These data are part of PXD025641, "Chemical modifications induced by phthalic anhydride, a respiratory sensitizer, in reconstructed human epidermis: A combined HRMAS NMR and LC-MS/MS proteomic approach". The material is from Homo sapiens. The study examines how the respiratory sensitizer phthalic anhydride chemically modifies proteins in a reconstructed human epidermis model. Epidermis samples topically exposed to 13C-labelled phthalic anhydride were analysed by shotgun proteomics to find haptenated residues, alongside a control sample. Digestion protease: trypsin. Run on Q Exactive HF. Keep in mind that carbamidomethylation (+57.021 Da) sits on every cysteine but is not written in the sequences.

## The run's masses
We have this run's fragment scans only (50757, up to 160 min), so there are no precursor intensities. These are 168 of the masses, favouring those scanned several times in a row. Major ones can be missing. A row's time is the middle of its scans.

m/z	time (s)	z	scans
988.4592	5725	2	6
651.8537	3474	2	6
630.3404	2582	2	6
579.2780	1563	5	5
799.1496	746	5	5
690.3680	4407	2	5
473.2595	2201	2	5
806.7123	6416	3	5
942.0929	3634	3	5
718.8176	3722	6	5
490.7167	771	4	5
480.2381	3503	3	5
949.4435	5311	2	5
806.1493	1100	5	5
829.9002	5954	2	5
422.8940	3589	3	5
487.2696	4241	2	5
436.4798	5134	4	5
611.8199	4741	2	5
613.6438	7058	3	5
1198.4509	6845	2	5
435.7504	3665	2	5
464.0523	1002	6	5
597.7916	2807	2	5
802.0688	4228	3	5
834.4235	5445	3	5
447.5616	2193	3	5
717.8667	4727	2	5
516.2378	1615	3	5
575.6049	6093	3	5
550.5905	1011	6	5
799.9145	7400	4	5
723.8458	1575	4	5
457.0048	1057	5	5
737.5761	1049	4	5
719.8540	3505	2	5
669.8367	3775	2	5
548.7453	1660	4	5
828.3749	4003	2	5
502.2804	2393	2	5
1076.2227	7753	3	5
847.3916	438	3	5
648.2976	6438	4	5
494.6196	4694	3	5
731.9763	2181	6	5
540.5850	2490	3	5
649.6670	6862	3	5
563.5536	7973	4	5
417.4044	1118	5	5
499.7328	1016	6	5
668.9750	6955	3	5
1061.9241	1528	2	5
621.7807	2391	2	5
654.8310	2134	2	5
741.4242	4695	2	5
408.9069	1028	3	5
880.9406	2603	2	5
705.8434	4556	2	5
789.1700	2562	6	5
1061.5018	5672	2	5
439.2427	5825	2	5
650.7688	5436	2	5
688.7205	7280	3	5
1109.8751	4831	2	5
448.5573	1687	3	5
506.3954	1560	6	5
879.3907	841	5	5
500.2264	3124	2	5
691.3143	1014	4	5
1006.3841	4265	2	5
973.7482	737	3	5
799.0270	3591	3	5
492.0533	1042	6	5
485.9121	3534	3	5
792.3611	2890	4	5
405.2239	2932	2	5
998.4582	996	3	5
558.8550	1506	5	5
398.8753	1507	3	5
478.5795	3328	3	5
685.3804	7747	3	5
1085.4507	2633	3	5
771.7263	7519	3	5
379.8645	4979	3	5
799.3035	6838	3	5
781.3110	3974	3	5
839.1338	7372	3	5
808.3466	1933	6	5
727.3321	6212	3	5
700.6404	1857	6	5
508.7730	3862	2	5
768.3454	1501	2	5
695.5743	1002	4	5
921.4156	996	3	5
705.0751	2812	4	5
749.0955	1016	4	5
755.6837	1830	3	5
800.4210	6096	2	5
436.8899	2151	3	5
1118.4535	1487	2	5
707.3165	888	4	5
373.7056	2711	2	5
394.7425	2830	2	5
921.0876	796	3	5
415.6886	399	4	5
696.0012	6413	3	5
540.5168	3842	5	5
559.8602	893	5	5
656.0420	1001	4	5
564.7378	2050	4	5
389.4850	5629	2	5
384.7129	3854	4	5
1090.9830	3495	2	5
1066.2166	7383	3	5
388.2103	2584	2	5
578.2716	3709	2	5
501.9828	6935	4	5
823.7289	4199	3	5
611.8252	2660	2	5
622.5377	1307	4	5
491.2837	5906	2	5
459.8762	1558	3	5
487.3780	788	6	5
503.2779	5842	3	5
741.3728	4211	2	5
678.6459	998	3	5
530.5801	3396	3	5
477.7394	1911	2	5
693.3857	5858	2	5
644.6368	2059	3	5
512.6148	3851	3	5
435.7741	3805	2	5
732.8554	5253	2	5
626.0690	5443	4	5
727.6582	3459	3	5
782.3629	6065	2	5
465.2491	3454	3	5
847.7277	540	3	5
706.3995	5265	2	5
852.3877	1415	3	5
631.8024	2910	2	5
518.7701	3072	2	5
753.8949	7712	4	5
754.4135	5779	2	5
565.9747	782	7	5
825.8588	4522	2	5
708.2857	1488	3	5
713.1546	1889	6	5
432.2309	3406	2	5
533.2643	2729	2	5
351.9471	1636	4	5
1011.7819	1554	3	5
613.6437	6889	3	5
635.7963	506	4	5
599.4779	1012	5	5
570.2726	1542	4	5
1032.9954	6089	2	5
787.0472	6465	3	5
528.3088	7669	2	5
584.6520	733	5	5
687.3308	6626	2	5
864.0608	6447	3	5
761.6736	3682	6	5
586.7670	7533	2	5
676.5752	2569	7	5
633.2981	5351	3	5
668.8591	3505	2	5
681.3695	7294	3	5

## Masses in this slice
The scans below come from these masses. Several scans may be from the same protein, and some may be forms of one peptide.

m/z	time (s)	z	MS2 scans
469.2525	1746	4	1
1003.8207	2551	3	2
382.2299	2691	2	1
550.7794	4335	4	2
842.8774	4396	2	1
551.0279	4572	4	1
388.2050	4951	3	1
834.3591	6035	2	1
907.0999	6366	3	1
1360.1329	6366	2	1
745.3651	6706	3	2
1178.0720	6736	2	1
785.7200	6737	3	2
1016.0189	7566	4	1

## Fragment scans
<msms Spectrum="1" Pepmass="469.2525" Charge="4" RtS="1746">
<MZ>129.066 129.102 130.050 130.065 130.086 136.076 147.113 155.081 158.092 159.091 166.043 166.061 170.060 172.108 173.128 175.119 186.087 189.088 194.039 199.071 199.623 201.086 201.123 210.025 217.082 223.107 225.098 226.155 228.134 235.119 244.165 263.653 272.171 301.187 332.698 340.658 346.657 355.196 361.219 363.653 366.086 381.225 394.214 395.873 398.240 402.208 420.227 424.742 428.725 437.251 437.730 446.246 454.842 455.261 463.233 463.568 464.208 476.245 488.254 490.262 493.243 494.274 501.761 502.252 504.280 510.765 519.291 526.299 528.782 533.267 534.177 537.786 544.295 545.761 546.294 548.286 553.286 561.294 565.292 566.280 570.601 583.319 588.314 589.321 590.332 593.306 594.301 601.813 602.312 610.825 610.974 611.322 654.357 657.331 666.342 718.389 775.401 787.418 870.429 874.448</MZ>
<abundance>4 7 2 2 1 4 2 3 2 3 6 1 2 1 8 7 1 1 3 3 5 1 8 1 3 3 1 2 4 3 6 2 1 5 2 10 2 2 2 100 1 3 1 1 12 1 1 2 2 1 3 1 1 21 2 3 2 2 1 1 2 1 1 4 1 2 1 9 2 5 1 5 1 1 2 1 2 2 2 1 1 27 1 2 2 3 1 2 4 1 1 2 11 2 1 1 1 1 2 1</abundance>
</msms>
Suggested sequence: LSPHKVQGR[Deamidated]SEAGAGPGPK 0.75; or LSPHKVQ[Deamidated]GRSEAGAGPGPK 0.20
From: Immortalization up-regulated protein (IMUP, Q9GZP8)
Matched peaks for the leading candidate: 583.319 y7, 455.261 y5, 398.240 y4, 654.357 y8, 526.299 y6, 173.128 a2, 201.123 b2, 129.102 y1-H2O, 244.165 y2, 199.623 y4(2+), 301.187 y3, 537.786 b10-NH3(2+), 228.134 y5(2+), 602.312 b11-NH3(2+), 147.113 y1, 870.429 y10, 226.155 y2-H2O, 601.813 b11-H2O(2+), 611.322 b11(2+) 13C, 263.653 y6(2+), 130.086 y1-NH3, 494.274 b9-NH3(2+), 186.087 int. GAG, 666.342 b13-NH3(2+), 610.825 b11(2+)

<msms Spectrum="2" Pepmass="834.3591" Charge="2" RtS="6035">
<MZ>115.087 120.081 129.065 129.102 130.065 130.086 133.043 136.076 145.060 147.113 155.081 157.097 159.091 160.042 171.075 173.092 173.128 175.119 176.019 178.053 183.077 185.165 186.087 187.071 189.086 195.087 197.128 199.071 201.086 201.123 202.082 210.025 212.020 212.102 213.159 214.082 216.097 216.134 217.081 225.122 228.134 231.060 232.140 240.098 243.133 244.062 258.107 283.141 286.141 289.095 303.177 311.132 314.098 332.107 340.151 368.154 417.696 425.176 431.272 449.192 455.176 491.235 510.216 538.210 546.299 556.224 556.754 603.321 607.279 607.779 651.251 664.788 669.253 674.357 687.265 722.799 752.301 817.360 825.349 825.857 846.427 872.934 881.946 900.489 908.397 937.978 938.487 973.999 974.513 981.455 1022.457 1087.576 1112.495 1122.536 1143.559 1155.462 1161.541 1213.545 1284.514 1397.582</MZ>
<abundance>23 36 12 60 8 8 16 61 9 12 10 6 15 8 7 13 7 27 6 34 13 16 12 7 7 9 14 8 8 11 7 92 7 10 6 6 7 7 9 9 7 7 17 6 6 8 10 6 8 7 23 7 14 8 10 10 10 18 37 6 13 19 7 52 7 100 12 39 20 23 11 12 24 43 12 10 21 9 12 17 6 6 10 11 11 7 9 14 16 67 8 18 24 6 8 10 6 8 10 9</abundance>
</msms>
Suggested sequence: [Gln->pyro-Glu]-QIDDTMFCAGDKAGR 0.99
From: Kallikrein-5 (KLK5, Q9Y337)
Matched peaks: 556.224 b5, 981.455 y9, 538.210 b5-H2O, 674.357 y7, 603.321 y6, 431.272 y4, 120.081 imm F, 175.119 y1, 1112.495 y10, 669.253 b6-H2O, 303.177 y3, 607.779 y11(2+) 13C, 607.279 y11(2+), 491.235 y9(2+), 825.857 p-H2O(2+) 13C, 232.140 y2, 133.043 imm C(cam), 197.128 a2, 314.098 int. DDT-H2O, 455.176 b4, 556.754 y10(2+), 687.265 b6, 664.788 y12(2+), 825.349 p-H2O(2+), 129.065 int. AG, 340.151 b3, 417.696 y8(2+), 817.360 y8-NH3, 217.081 int. DT, 225.122 b2, 332.107 int. DDT, 1213.545 y11, 199.071 int. DT-H2O, 231.060 int. DD, 289.095 int. CAG, 546.299 y5, 189.086 int. DT-CO

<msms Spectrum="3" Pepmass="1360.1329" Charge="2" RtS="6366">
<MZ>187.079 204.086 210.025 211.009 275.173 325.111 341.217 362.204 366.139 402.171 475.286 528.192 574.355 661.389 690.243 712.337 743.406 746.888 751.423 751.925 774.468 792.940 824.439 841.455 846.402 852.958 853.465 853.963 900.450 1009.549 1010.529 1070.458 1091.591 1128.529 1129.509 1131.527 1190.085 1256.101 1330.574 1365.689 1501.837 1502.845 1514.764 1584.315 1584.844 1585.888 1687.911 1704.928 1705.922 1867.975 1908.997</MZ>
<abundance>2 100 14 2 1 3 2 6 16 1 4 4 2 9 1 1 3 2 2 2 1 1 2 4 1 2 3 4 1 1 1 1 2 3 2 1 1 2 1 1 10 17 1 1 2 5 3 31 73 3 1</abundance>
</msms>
Suggested sequence: VLQCLN[Glycan:HexNAc2Hex5]ISVLSQK isolated at M+1 0.90
From: Kallikrein-5 (KLK5, Q9Y337)
Matched peaks: 204.086 HexNAc oxonium, 1705.922 Y1 13C, 1704.928 Y1, 1502.845 Y0 13C, 366.139 HexHexNAc oxonium, 1501.837 Y0, 661.389 y6, 362.204 y3, 528.192 Hex2HexNAc oxonium, 853.963 Y1(2+) 13C2, 475.286 y4, 841.455 b7, 853.465 Y1(2+) 13C, 751.925 Y0(2+) 13C, 574.355 y5, 751.423 Y0(2+), 341.217 b3, 824.439 b7-NH3, 852.958 Y1(2+), 774.468 y7, 1009.549 b9-H2O, 1010.529 b9-NH3, 275.173 y2

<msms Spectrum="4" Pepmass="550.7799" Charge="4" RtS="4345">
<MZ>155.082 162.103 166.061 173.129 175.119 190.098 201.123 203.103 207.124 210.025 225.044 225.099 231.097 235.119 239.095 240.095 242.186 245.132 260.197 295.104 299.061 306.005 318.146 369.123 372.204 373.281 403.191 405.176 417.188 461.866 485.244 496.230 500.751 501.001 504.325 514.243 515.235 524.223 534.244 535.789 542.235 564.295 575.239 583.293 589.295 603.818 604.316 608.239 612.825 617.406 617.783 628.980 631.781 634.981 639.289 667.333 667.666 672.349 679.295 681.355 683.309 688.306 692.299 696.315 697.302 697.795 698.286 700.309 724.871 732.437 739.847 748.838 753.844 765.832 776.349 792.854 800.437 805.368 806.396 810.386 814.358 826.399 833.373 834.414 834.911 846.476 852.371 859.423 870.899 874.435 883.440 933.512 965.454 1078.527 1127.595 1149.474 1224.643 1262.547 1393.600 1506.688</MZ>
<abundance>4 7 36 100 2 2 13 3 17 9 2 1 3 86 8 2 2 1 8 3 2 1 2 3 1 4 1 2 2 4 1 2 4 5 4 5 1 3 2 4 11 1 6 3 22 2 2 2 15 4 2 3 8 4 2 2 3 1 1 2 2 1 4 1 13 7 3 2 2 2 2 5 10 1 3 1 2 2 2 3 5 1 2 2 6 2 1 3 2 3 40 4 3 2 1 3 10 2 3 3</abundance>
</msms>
Suggested sequence: SIPHPGYSHPGHSNDLMLIK 0.99
From: Kallikrein-5 (KLK5, Q9Y337)
Matched peaks: 173.129 a2, 235.119 int. PH, 883.440 y16(2+), 589.295 y16(3+), 207.124 int. PH-CO, 612.825 y11(2+), 201.123 b2, 542.235 int. PGYSH, 1224.643 y11, 260.197 y2, 834.911 y15(2+), 501.001 y18(4+) 13C, 500.751 y18(4+), 504.325 y4, 617.406 y5, 933.512 y8, 155.082 int. PG, 373.281 y3, 535.789 y9(2+), 634.981 y17(3+), 667.666 y18(3+) 13C, 874.435 y16-H2O(2+), 639.289 int. PHPGYS, 667.333 y18(3+), 604.316 y11-NH3(2+), 724.871 y13(2+), 681.355 y12(2+), 846.476 y7, 806.396 y14(2+), 608.239 int. PGHSND, 732.437 y6, 318.146 int. PGY, 242.186 y2-H2O, 405.176 int. PGYS, 603.818 y11-H2O(2+), 225.099 int. SH, 245.132 int. LM, 1127.595 y10, 564.295 y10(2+), 672.349 y12-H2O(2+), 826.399 y15-NH3(2+)

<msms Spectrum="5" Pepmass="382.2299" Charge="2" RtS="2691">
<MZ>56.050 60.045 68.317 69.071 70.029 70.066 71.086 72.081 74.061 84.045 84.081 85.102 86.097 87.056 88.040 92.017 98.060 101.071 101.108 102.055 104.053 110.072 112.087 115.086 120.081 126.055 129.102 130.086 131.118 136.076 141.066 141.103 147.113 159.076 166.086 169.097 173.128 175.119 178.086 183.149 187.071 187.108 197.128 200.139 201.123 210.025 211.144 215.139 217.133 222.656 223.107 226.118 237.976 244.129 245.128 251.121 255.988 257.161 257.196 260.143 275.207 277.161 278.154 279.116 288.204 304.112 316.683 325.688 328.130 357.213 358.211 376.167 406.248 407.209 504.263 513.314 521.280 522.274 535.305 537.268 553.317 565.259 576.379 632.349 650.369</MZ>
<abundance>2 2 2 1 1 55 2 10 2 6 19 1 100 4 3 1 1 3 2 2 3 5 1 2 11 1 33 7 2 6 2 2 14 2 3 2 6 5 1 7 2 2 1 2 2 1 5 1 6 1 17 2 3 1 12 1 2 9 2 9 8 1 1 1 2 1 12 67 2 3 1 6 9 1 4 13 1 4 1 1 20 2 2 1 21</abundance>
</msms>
Suggested sequence: KGATKMK 0.90
From: Proto-oncogene DBL (MCF2, P10911)
Matched peaks: 129.102 y1-H2O, 84.081 imm K-NH3, 147.113 y1, 406.248 y3, 257.161 b3, 260.143 y2-H2O, 130.086 y1-NH3, 104.053 imm M, 74.061 imm T, 101.108 a1, 169.097 b2-NH3, 358.211 b4, 278.154 y2

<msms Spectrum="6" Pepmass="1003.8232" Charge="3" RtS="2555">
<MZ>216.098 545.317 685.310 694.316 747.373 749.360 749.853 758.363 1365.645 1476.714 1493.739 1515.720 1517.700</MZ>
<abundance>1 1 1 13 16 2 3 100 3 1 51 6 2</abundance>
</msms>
Suggested sequence: none found

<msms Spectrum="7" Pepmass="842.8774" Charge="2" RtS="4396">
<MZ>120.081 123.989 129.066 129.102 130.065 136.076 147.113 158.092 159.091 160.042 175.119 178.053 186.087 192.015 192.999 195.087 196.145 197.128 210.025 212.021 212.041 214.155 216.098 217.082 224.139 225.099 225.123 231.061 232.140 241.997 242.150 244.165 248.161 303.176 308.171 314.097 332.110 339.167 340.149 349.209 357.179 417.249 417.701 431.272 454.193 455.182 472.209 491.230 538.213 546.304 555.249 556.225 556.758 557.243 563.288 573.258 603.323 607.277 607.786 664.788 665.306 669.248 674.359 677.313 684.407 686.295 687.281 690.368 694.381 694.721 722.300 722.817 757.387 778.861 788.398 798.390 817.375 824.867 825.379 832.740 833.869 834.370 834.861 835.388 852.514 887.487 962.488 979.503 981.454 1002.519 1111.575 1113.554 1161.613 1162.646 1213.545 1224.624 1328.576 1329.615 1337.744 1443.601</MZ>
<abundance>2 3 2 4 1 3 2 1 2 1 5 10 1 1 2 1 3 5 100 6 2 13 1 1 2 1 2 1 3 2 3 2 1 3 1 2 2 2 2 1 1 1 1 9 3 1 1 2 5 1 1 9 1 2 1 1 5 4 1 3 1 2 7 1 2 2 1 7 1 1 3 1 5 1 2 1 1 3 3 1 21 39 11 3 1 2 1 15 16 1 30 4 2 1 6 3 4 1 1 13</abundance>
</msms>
Compared with scan 2, this peptide measures about 17.04 Da heavier. Recurring here: scan 2's y7, y8(2+), y9, y9(2+), y10(2+), y11, y11(2+) and y12(2+). Moved by the same mass: that scan's b3 to 357.179, b4 to 472.209, b5 to 573.258.
Suggested sequence: QIDDTMFCAGDKAGR 0.99
From: Kallikrein-5 (KLK5, Q9Y337)
Matched peaks: 834.370 p-NH3(2+), 833.869 p-H2O(2+), 981.454 y9, 214.155 a2, 1443.601 y13, 556.225 b5-NH3, 431.272 y4, 674.359 y7, 1213.545 y11, 603.323 y6, 175.119 y1, 1328.576 y12, 607.277 y11(2+), 454.193 b4-H2O, 303.176 y3, 242.150 b2, 232.140 y2, 664.788 y12(2+), 722.300 y13(2+), 491.230 y9(2+), 129.066 int. AG, 339.167 b3-H2O, 224.139 b2-H2O, 314.097 int. DDT-H2O, 120.081 imm F, 225.123 b2-NH3, 340.149 b3-NH3, 332.110 int. DDT, 472.209 b4, 556.758 y10(2+), 555.249 b5-H2O, 158.092 y1-NH3, 546.304 y5, 357.179 b3, 231.061 int. DD, 455.182 b4-NH3, 217.082 int. DT, 573.258 b5, 417.701 y8(2+), 817.375 y8-NH3

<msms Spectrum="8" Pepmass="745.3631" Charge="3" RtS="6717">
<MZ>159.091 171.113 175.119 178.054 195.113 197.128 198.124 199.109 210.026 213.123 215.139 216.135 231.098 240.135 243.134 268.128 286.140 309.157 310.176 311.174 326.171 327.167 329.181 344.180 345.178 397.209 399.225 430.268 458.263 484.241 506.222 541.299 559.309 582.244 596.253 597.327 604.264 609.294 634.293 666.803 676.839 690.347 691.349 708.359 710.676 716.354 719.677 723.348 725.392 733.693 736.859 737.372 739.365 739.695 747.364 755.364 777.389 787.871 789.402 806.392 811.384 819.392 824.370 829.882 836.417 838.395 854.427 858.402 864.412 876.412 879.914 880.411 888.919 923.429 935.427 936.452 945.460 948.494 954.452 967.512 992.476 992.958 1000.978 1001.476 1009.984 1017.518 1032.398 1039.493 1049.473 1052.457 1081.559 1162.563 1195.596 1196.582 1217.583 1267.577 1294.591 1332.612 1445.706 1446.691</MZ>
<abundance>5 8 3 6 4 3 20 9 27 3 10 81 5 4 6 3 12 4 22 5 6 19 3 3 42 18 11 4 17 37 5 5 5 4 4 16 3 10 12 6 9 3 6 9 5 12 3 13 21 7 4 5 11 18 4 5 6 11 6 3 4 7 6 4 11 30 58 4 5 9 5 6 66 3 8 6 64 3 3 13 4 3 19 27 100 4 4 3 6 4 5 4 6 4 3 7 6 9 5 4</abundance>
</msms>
Suggested sequence: not identified

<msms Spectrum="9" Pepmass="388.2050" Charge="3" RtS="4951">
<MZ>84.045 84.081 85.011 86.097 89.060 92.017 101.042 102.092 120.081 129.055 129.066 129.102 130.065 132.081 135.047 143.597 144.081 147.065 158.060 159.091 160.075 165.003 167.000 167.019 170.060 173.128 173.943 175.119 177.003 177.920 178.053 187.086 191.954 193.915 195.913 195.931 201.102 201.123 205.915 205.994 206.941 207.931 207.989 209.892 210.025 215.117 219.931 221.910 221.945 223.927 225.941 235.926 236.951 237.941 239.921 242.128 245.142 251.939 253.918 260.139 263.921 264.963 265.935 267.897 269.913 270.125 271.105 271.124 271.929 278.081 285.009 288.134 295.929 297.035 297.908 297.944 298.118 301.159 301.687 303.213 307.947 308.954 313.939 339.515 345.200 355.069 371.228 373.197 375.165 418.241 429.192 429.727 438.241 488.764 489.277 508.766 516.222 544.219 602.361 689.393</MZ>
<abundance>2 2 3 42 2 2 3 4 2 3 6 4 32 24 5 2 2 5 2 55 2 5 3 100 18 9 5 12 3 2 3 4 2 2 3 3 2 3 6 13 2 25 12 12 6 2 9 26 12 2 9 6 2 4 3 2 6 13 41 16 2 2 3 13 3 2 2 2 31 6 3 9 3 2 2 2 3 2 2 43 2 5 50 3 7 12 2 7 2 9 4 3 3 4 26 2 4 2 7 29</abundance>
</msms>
Suggested sequence: WTWSIADKR 0.99
From: Very long chain fatty acid elongase 4 (ELOVL4, Q9GZR5)
Matched peaks: 159.091 imm W, 303.213 y2, 86.097 imm L/I, 689.393 y6, 489.277 y4, 260.139 a2, 175.119 y1, 288.134 b2, 418.241 y3, 602.361 y5, 345.200 y6(2+), 245.142 y4(2+), 488.764 y8(2+), 438.241 y7(2+), 429.727 y7-NH3(2+), 301.687 y5(2+), 270.125 b2-H2O, 84.081 imm K-NH3, 143.597 y2-NH3(2+), 375.165 int. TWS

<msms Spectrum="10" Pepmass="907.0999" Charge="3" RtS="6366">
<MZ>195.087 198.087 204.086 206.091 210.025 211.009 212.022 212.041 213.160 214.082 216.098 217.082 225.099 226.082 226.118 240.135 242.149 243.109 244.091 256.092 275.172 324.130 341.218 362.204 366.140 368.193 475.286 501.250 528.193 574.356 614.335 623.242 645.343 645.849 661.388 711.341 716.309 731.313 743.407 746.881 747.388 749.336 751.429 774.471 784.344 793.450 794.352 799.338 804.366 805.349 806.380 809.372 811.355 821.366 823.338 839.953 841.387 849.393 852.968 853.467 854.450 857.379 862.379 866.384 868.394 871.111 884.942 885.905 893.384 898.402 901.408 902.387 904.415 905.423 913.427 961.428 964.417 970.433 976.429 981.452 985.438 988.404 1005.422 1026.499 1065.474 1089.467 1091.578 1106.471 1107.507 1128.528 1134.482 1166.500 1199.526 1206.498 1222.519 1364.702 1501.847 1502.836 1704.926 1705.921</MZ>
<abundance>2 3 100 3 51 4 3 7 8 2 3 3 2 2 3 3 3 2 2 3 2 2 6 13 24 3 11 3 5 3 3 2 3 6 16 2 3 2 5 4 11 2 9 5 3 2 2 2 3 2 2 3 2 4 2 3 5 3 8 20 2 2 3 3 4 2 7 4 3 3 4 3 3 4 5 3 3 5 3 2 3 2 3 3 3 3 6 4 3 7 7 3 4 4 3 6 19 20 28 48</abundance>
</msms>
Suggested sequence: VLQCLN[Glycan:HexNAc2Hex5]ISVLSQK isolated at M+1 0.90
From: Kallikrein-5 (KLK5, Q9Y337)
Matched peaks: 204.086 HexNAc oxonium, 1705.921 Y1 13C, 1704.926 Y1, 366.140 HexHexNAc oxonium, 853.467 Y1(2+) 13C, 1501.847 Y0, 661.388 y6, 362.204 y3, 475.286 y4, 751.429 Y0(2+), 852.968 Y1(2+), 213.160 b2, 341.218 b3, 645.849 y11(2+) 13C, 774.471 y7, 528.193 Hex2HexNAc oxonium, 645.343 y11(2+), 216.098 int. SQ, 574.356 y5, 501.250 b4, 198.087 int. SQ-H2O, 614.335 b5, 242.149 int. LQ, 275.172 y2

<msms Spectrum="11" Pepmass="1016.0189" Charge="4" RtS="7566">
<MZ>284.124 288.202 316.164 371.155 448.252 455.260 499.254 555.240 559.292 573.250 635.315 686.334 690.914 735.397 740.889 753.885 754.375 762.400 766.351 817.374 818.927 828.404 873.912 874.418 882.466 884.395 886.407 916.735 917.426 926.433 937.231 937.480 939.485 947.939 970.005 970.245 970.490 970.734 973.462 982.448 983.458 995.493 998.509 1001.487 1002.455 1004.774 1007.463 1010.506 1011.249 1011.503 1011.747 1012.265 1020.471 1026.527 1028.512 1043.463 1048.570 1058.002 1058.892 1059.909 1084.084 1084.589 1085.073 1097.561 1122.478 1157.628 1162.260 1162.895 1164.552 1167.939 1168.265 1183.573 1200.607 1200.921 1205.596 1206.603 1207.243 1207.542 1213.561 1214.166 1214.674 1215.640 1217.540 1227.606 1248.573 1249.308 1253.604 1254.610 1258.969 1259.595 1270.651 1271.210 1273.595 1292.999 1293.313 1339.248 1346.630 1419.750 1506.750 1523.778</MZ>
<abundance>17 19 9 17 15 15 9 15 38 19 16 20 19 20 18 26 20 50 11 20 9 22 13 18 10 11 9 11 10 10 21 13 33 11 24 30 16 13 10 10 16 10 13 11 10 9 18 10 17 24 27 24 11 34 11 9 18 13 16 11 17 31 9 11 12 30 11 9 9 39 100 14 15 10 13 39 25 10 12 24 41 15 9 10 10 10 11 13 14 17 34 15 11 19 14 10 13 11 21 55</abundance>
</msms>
Suggested sequence: AIMKDPDDHTVCHLLFANQTEKDILLRPELEELR isolated at M+1 0.45
From: NADH-cytochrome b5 reductase 3 (CYB5R3, P00387), if the peptide is right
Matched peaks: 1168.265 y29(3+) 13C, 1214.674 y20(2+) 13C, 1167.939 y29(3+), 559.292 b5, 1084.589 y18(2+) 13C, 1157.628 y19(2+), 1011.747 p-NH3(4+) 13C, 1011.503 p-NH3(4+), 1214.166 y20(2+), 817.374 b14(2+), 288.202 y2, 690.914 y11(2+), 874.418 b15(2+) 13C, 1048.570 y17(2+), 1084.084 y18(2+), 1011.249 p-H2O(4+), 1058.892 y26(3+), 873.912 b15(2+), 1339.248 y22(2+), 886.407 b8, 316.164 b3

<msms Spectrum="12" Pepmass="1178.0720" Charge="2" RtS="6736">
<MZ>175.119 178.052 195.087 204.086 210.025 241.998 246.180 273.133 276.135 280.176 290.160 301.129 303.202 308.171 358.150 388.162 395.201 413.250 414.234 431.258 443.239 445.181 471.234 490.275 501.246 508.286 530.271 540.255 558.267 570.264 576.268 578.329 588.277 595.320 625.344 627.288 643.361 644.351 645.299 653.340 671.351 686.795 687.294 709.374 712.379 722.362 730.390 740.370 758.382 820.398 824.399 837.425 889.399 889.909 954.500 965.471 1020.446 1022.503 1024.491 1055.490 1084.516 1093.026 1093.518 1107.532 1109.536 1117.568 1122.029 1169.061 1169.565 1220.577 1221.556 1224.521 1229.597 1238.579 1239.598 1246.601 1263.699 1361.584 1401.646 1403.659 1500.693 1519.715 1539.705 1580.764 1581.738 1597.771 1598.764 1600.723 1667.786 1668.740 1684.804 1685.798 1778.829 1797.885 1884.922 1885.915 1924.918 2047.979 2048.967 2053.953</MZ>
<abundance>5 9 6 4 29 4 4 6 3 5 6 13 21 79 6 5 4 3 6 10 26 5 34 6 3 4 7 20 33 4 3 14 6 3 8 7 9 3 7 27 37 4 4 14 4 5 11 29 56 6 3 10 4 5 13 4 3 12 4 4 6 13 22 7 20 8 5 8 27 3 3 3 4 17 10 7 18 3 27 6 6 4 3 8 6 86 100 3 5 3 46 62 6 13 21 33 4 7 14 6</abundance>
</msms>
Suggested sequence: LGHYSLSPVYESGQQMFQGVK 0.99
From: Kallikrein-5 (KLK5, Q9Y337)
Matched peaks: 1598.764 y14 13C, 1597.771 y14, 308.171 b3, 1685.798 y15 13C, 758.382 b7, 1684.804 y15, 671.351 b6, 471.234 b4, 1885.915 y17 13C, 558.267 b5, 740.370 b7-H2O, 1169.565 p-NH3(2+), 653.340 b6-H2O, 1401.646 y12, 443.239 a4, 1884.922 y17, 303.202 y3, 540.255 b5-H2O, 1109.536 y10, 1238.579 y11, 2048.967 y18 13C, 578.329 y5, 709.374 y6, 301.129 int. HY, 1797.885 y16, 954.500 b9, 1093.026 y19(2+), 1022.503 y9, 730.390 a7, 431.258 y4, 837.425 y7, 1169.061 p-H2O(2+), 1580.764 y14-NH3, 1117.568 b10, 2047.979 y18, 530.271 a5, 1246.601 b11, 290.160 b3-H2O, 820.398 y7-NH3, 195.087 int. GH, 273.133 int. HY-CO, 358.150 int. GHY, 1084.516 y19-NH3(2+), 414.234 y4-NH3, 1500.693 y13, 280.176 a3, 445.181 int. GHYS, 388.162 int. HYS, 1667.786 y15-NH3, 889.909 b16(2+) 13C, 965.471 y8, 1055.490 b19(2+), 1024.491 y18(2+), 246.180 y2, 889.399 b16(2+), 1924.918 b17, 413.250 y4-H2O, 1220.577 y11-H2O, 501.246 int. HYSL, 276.135 int. FQ, 576.268 int. PVYES, 1221.556 y11-NH3

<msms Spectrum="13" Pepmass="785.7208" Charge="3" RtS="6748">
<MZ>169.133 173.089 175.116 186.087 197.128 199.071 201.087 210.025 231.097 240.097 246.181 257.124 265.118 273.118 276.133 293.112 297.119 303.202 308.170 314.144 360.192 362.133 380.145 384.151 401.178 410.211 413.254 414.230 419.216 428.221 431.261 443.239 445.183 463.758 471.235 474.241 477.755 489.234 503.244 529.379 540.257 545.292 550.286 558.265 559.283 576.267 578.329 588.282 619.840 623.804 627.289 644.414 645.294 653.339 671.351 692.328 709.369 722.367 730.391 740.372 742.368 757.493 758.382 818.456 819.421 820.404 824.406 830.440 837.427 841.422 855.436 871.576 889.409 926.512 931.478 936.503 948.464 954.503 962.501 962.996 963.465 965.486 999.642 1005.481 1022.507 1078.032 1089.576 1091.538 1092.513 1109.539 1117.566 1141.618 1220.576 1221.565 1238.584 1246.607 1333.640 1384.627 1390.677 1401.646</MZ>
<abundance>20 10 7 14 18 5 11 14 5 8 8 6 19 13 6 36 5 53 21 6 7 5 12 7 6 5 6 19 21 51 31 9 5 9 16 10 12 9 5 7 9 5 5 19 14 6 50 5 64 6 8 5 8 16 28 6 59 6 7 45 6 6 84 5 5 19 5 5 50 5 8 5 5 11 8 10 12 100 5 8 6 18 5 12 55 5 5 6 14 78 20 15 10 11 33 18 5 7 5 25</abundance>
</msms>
The same neutral mass as scan 12, in a different charge state and at about the same time. Shared peaks include that scan's y5, y6, y7, y8, y9, y10, y11 and y12.
Suggested sequence: LGHYSLSPVYESGQQMFQGVK 0.99
From: Kallikrein-5 (KLK5, Q9Y337)
Matched peaks: 954.503 b9, 758.382 b7, 1109.539 y10, 709.369 y6, 1022.507 y9, 303.202 y3, 428.221 b8(2+), 837.427 y7, 578.329 y5, 740.372 b7-H2O, 293.112 int. YE, 1238.584 y11, 431.261 y4, 671.351 b6, 1401.646 y12, 419.216 y7(2+), 308.170 b3, 1117.566 b10, 169.133 int. PV-CO, 414.230 y4-NH3, 558.265 b5, 820.404 y7-NH3, 265.118 int. YE-CO, 197.128 int. PV, 965.486 y8, 1246.607 b11, 653.339 b6-H2O, 471.235 b4, 186.087 int. GQ, 1092.513 y10-NH3, 559.283 b10(2+), 273.118 int. SGQ, 948.464 y8-NH3, 477.755 b9(2+), 380.145 int. YES, 1005.481 y9-NH3, 926.512 a9, 1221.565 y11-NH3, 1220.576 y11-H2O, 489.234 int. PVYE, 540.257 b5-H2O, 443.239 a4, 855.436 b8, 246.181 y2, 730.391 a7, 360.192 int. PVY, 1384.627 y12-NH3, 314.144 int. GQQ, 401.178 int. SGQQ, 276.133 int. FQ, 257.124 int. QQ, 1091.538 y10-H2O, 576.267 int. PVYES, 623.804 b11(2+), 1089.576 a10, 550.286 b10-H2O(2+), 362.133 int. YES-H2O, 889.409 b16(2+), 1333.640 b12, 445.183 int. GHYS, 503.244 y9-NH3(2+)

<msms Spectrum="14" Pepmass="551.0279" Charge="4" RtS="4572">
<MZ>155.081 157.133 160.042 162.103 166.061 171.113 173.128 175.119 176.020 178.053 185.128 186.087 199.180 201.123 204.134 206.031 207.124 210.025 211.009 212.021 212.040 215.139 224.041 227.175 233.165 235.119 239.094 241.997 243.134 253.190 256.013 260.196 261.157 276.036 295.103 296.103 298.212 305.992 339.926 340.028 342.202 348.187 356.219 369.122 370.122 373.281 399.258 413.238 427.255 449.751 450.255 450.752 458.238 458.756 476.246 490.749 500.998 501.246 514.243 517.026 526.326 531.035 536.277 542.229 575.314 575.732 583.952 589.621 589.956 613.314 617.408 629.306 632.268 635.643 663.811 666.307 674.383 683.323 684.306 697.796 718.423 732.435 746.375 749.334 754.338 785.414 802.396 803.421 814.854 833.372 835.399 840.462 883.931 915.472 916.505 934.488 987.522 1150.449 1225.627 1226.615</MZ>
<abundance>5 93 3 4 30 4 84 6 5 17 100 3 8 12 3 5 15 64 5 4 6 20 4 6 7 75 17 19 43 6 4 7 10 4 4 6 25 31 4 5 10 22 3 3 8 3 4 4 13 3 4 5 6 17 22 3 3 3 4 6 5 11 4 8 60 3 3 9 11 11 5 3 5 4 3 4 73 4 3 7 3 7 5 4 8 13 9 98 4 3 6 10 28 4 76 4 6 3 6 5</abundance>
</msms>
Relative to scan 4, the neutral mass is about 0.99 Da heavier. The peaks in common include scan 4's b2, y2, y3, y5 and y6. Moved by the same mass, divided by the ion's charge: scan 4's y8 to 934.488, y9(2+) to 536.277, y11 to 1225.627, y11(2+) to 613.314, y15(2+) to 835.399.
Suggested sequence: SIPHPGYSHPGHSN[Deamidated]DLMLIK 0.80
From: Kallikrein-5 (KLK5, Q9Y337), if the peptide is right
Matched peaks: 173.128 a2, 883.931 y16(2+), 201.123 b2, 613.314 y11(2+), 589.956 y16(3+) 13C, 589.621 y16(3+), 260.196 y2, 732.435 y6, 1225.627 y11, 835.399 y15(2+), 617.408 y5, 934.488 y8, 536.277 y9(2+), 373.281 y3, 500.998 y18(4+), 501.246 y18(4+) 13C

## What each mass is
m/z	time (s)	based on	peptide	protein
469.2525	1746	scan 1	LSPHKVQGR[Deamidated]SEAGAGPGPK (site uncertain)	IMUP
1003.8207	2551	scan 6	unassigned	-
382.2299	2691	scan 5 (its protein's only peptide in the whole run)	KGATKMK	MCF2 (rests on one peptide)
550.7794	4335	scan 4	SIPHPGYSHPGHSNDLMLIK	KLK5
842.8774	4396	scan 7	QIDDTMFCAGDKAGR	KLK5
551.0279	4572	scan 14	SIPHPGYSHPGHSN[Deamidated]DLMLIK (uncertain)	KLK5, if the peptide is right
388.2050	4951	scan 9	WTWSIADKR	ELOVL4
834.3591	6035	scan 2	[Gln->pyro-Glu]-QIDDTMFCAGDKAGR	KLK5
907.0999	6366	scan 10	VLQCLN[Glycan:HexNAc2Hex5]ISVLSQK isolated at M+1	KLK5
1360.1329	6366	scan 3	VLQCLN[Glycan:HexNAc2Hex5]ISVLSQK isolated at M+1	KLK5
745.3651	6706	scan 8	unassigned	-
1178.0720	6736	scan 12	LGHYSLSPVYESGQQMFQGVK	KLK5
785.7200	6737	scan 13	LGHYSLSPVYESGQQMFQGVK	KLK5
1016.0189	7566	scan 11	AIMKDPDDHTVCHLLFANQTEKDILLRPELEELR isolated at M+1 (only a guess)	CYB5R3, if the peptide is right

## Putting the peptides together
- Scans 2, 3, 4, 7, 10, 12 and 13: 4 peptides of Kallikrein-5 (KLK5, Q9Y337). These scans cover residues 118-158, 203-215 and 224-238 of its 293 residues. Scan 14 may belong here too.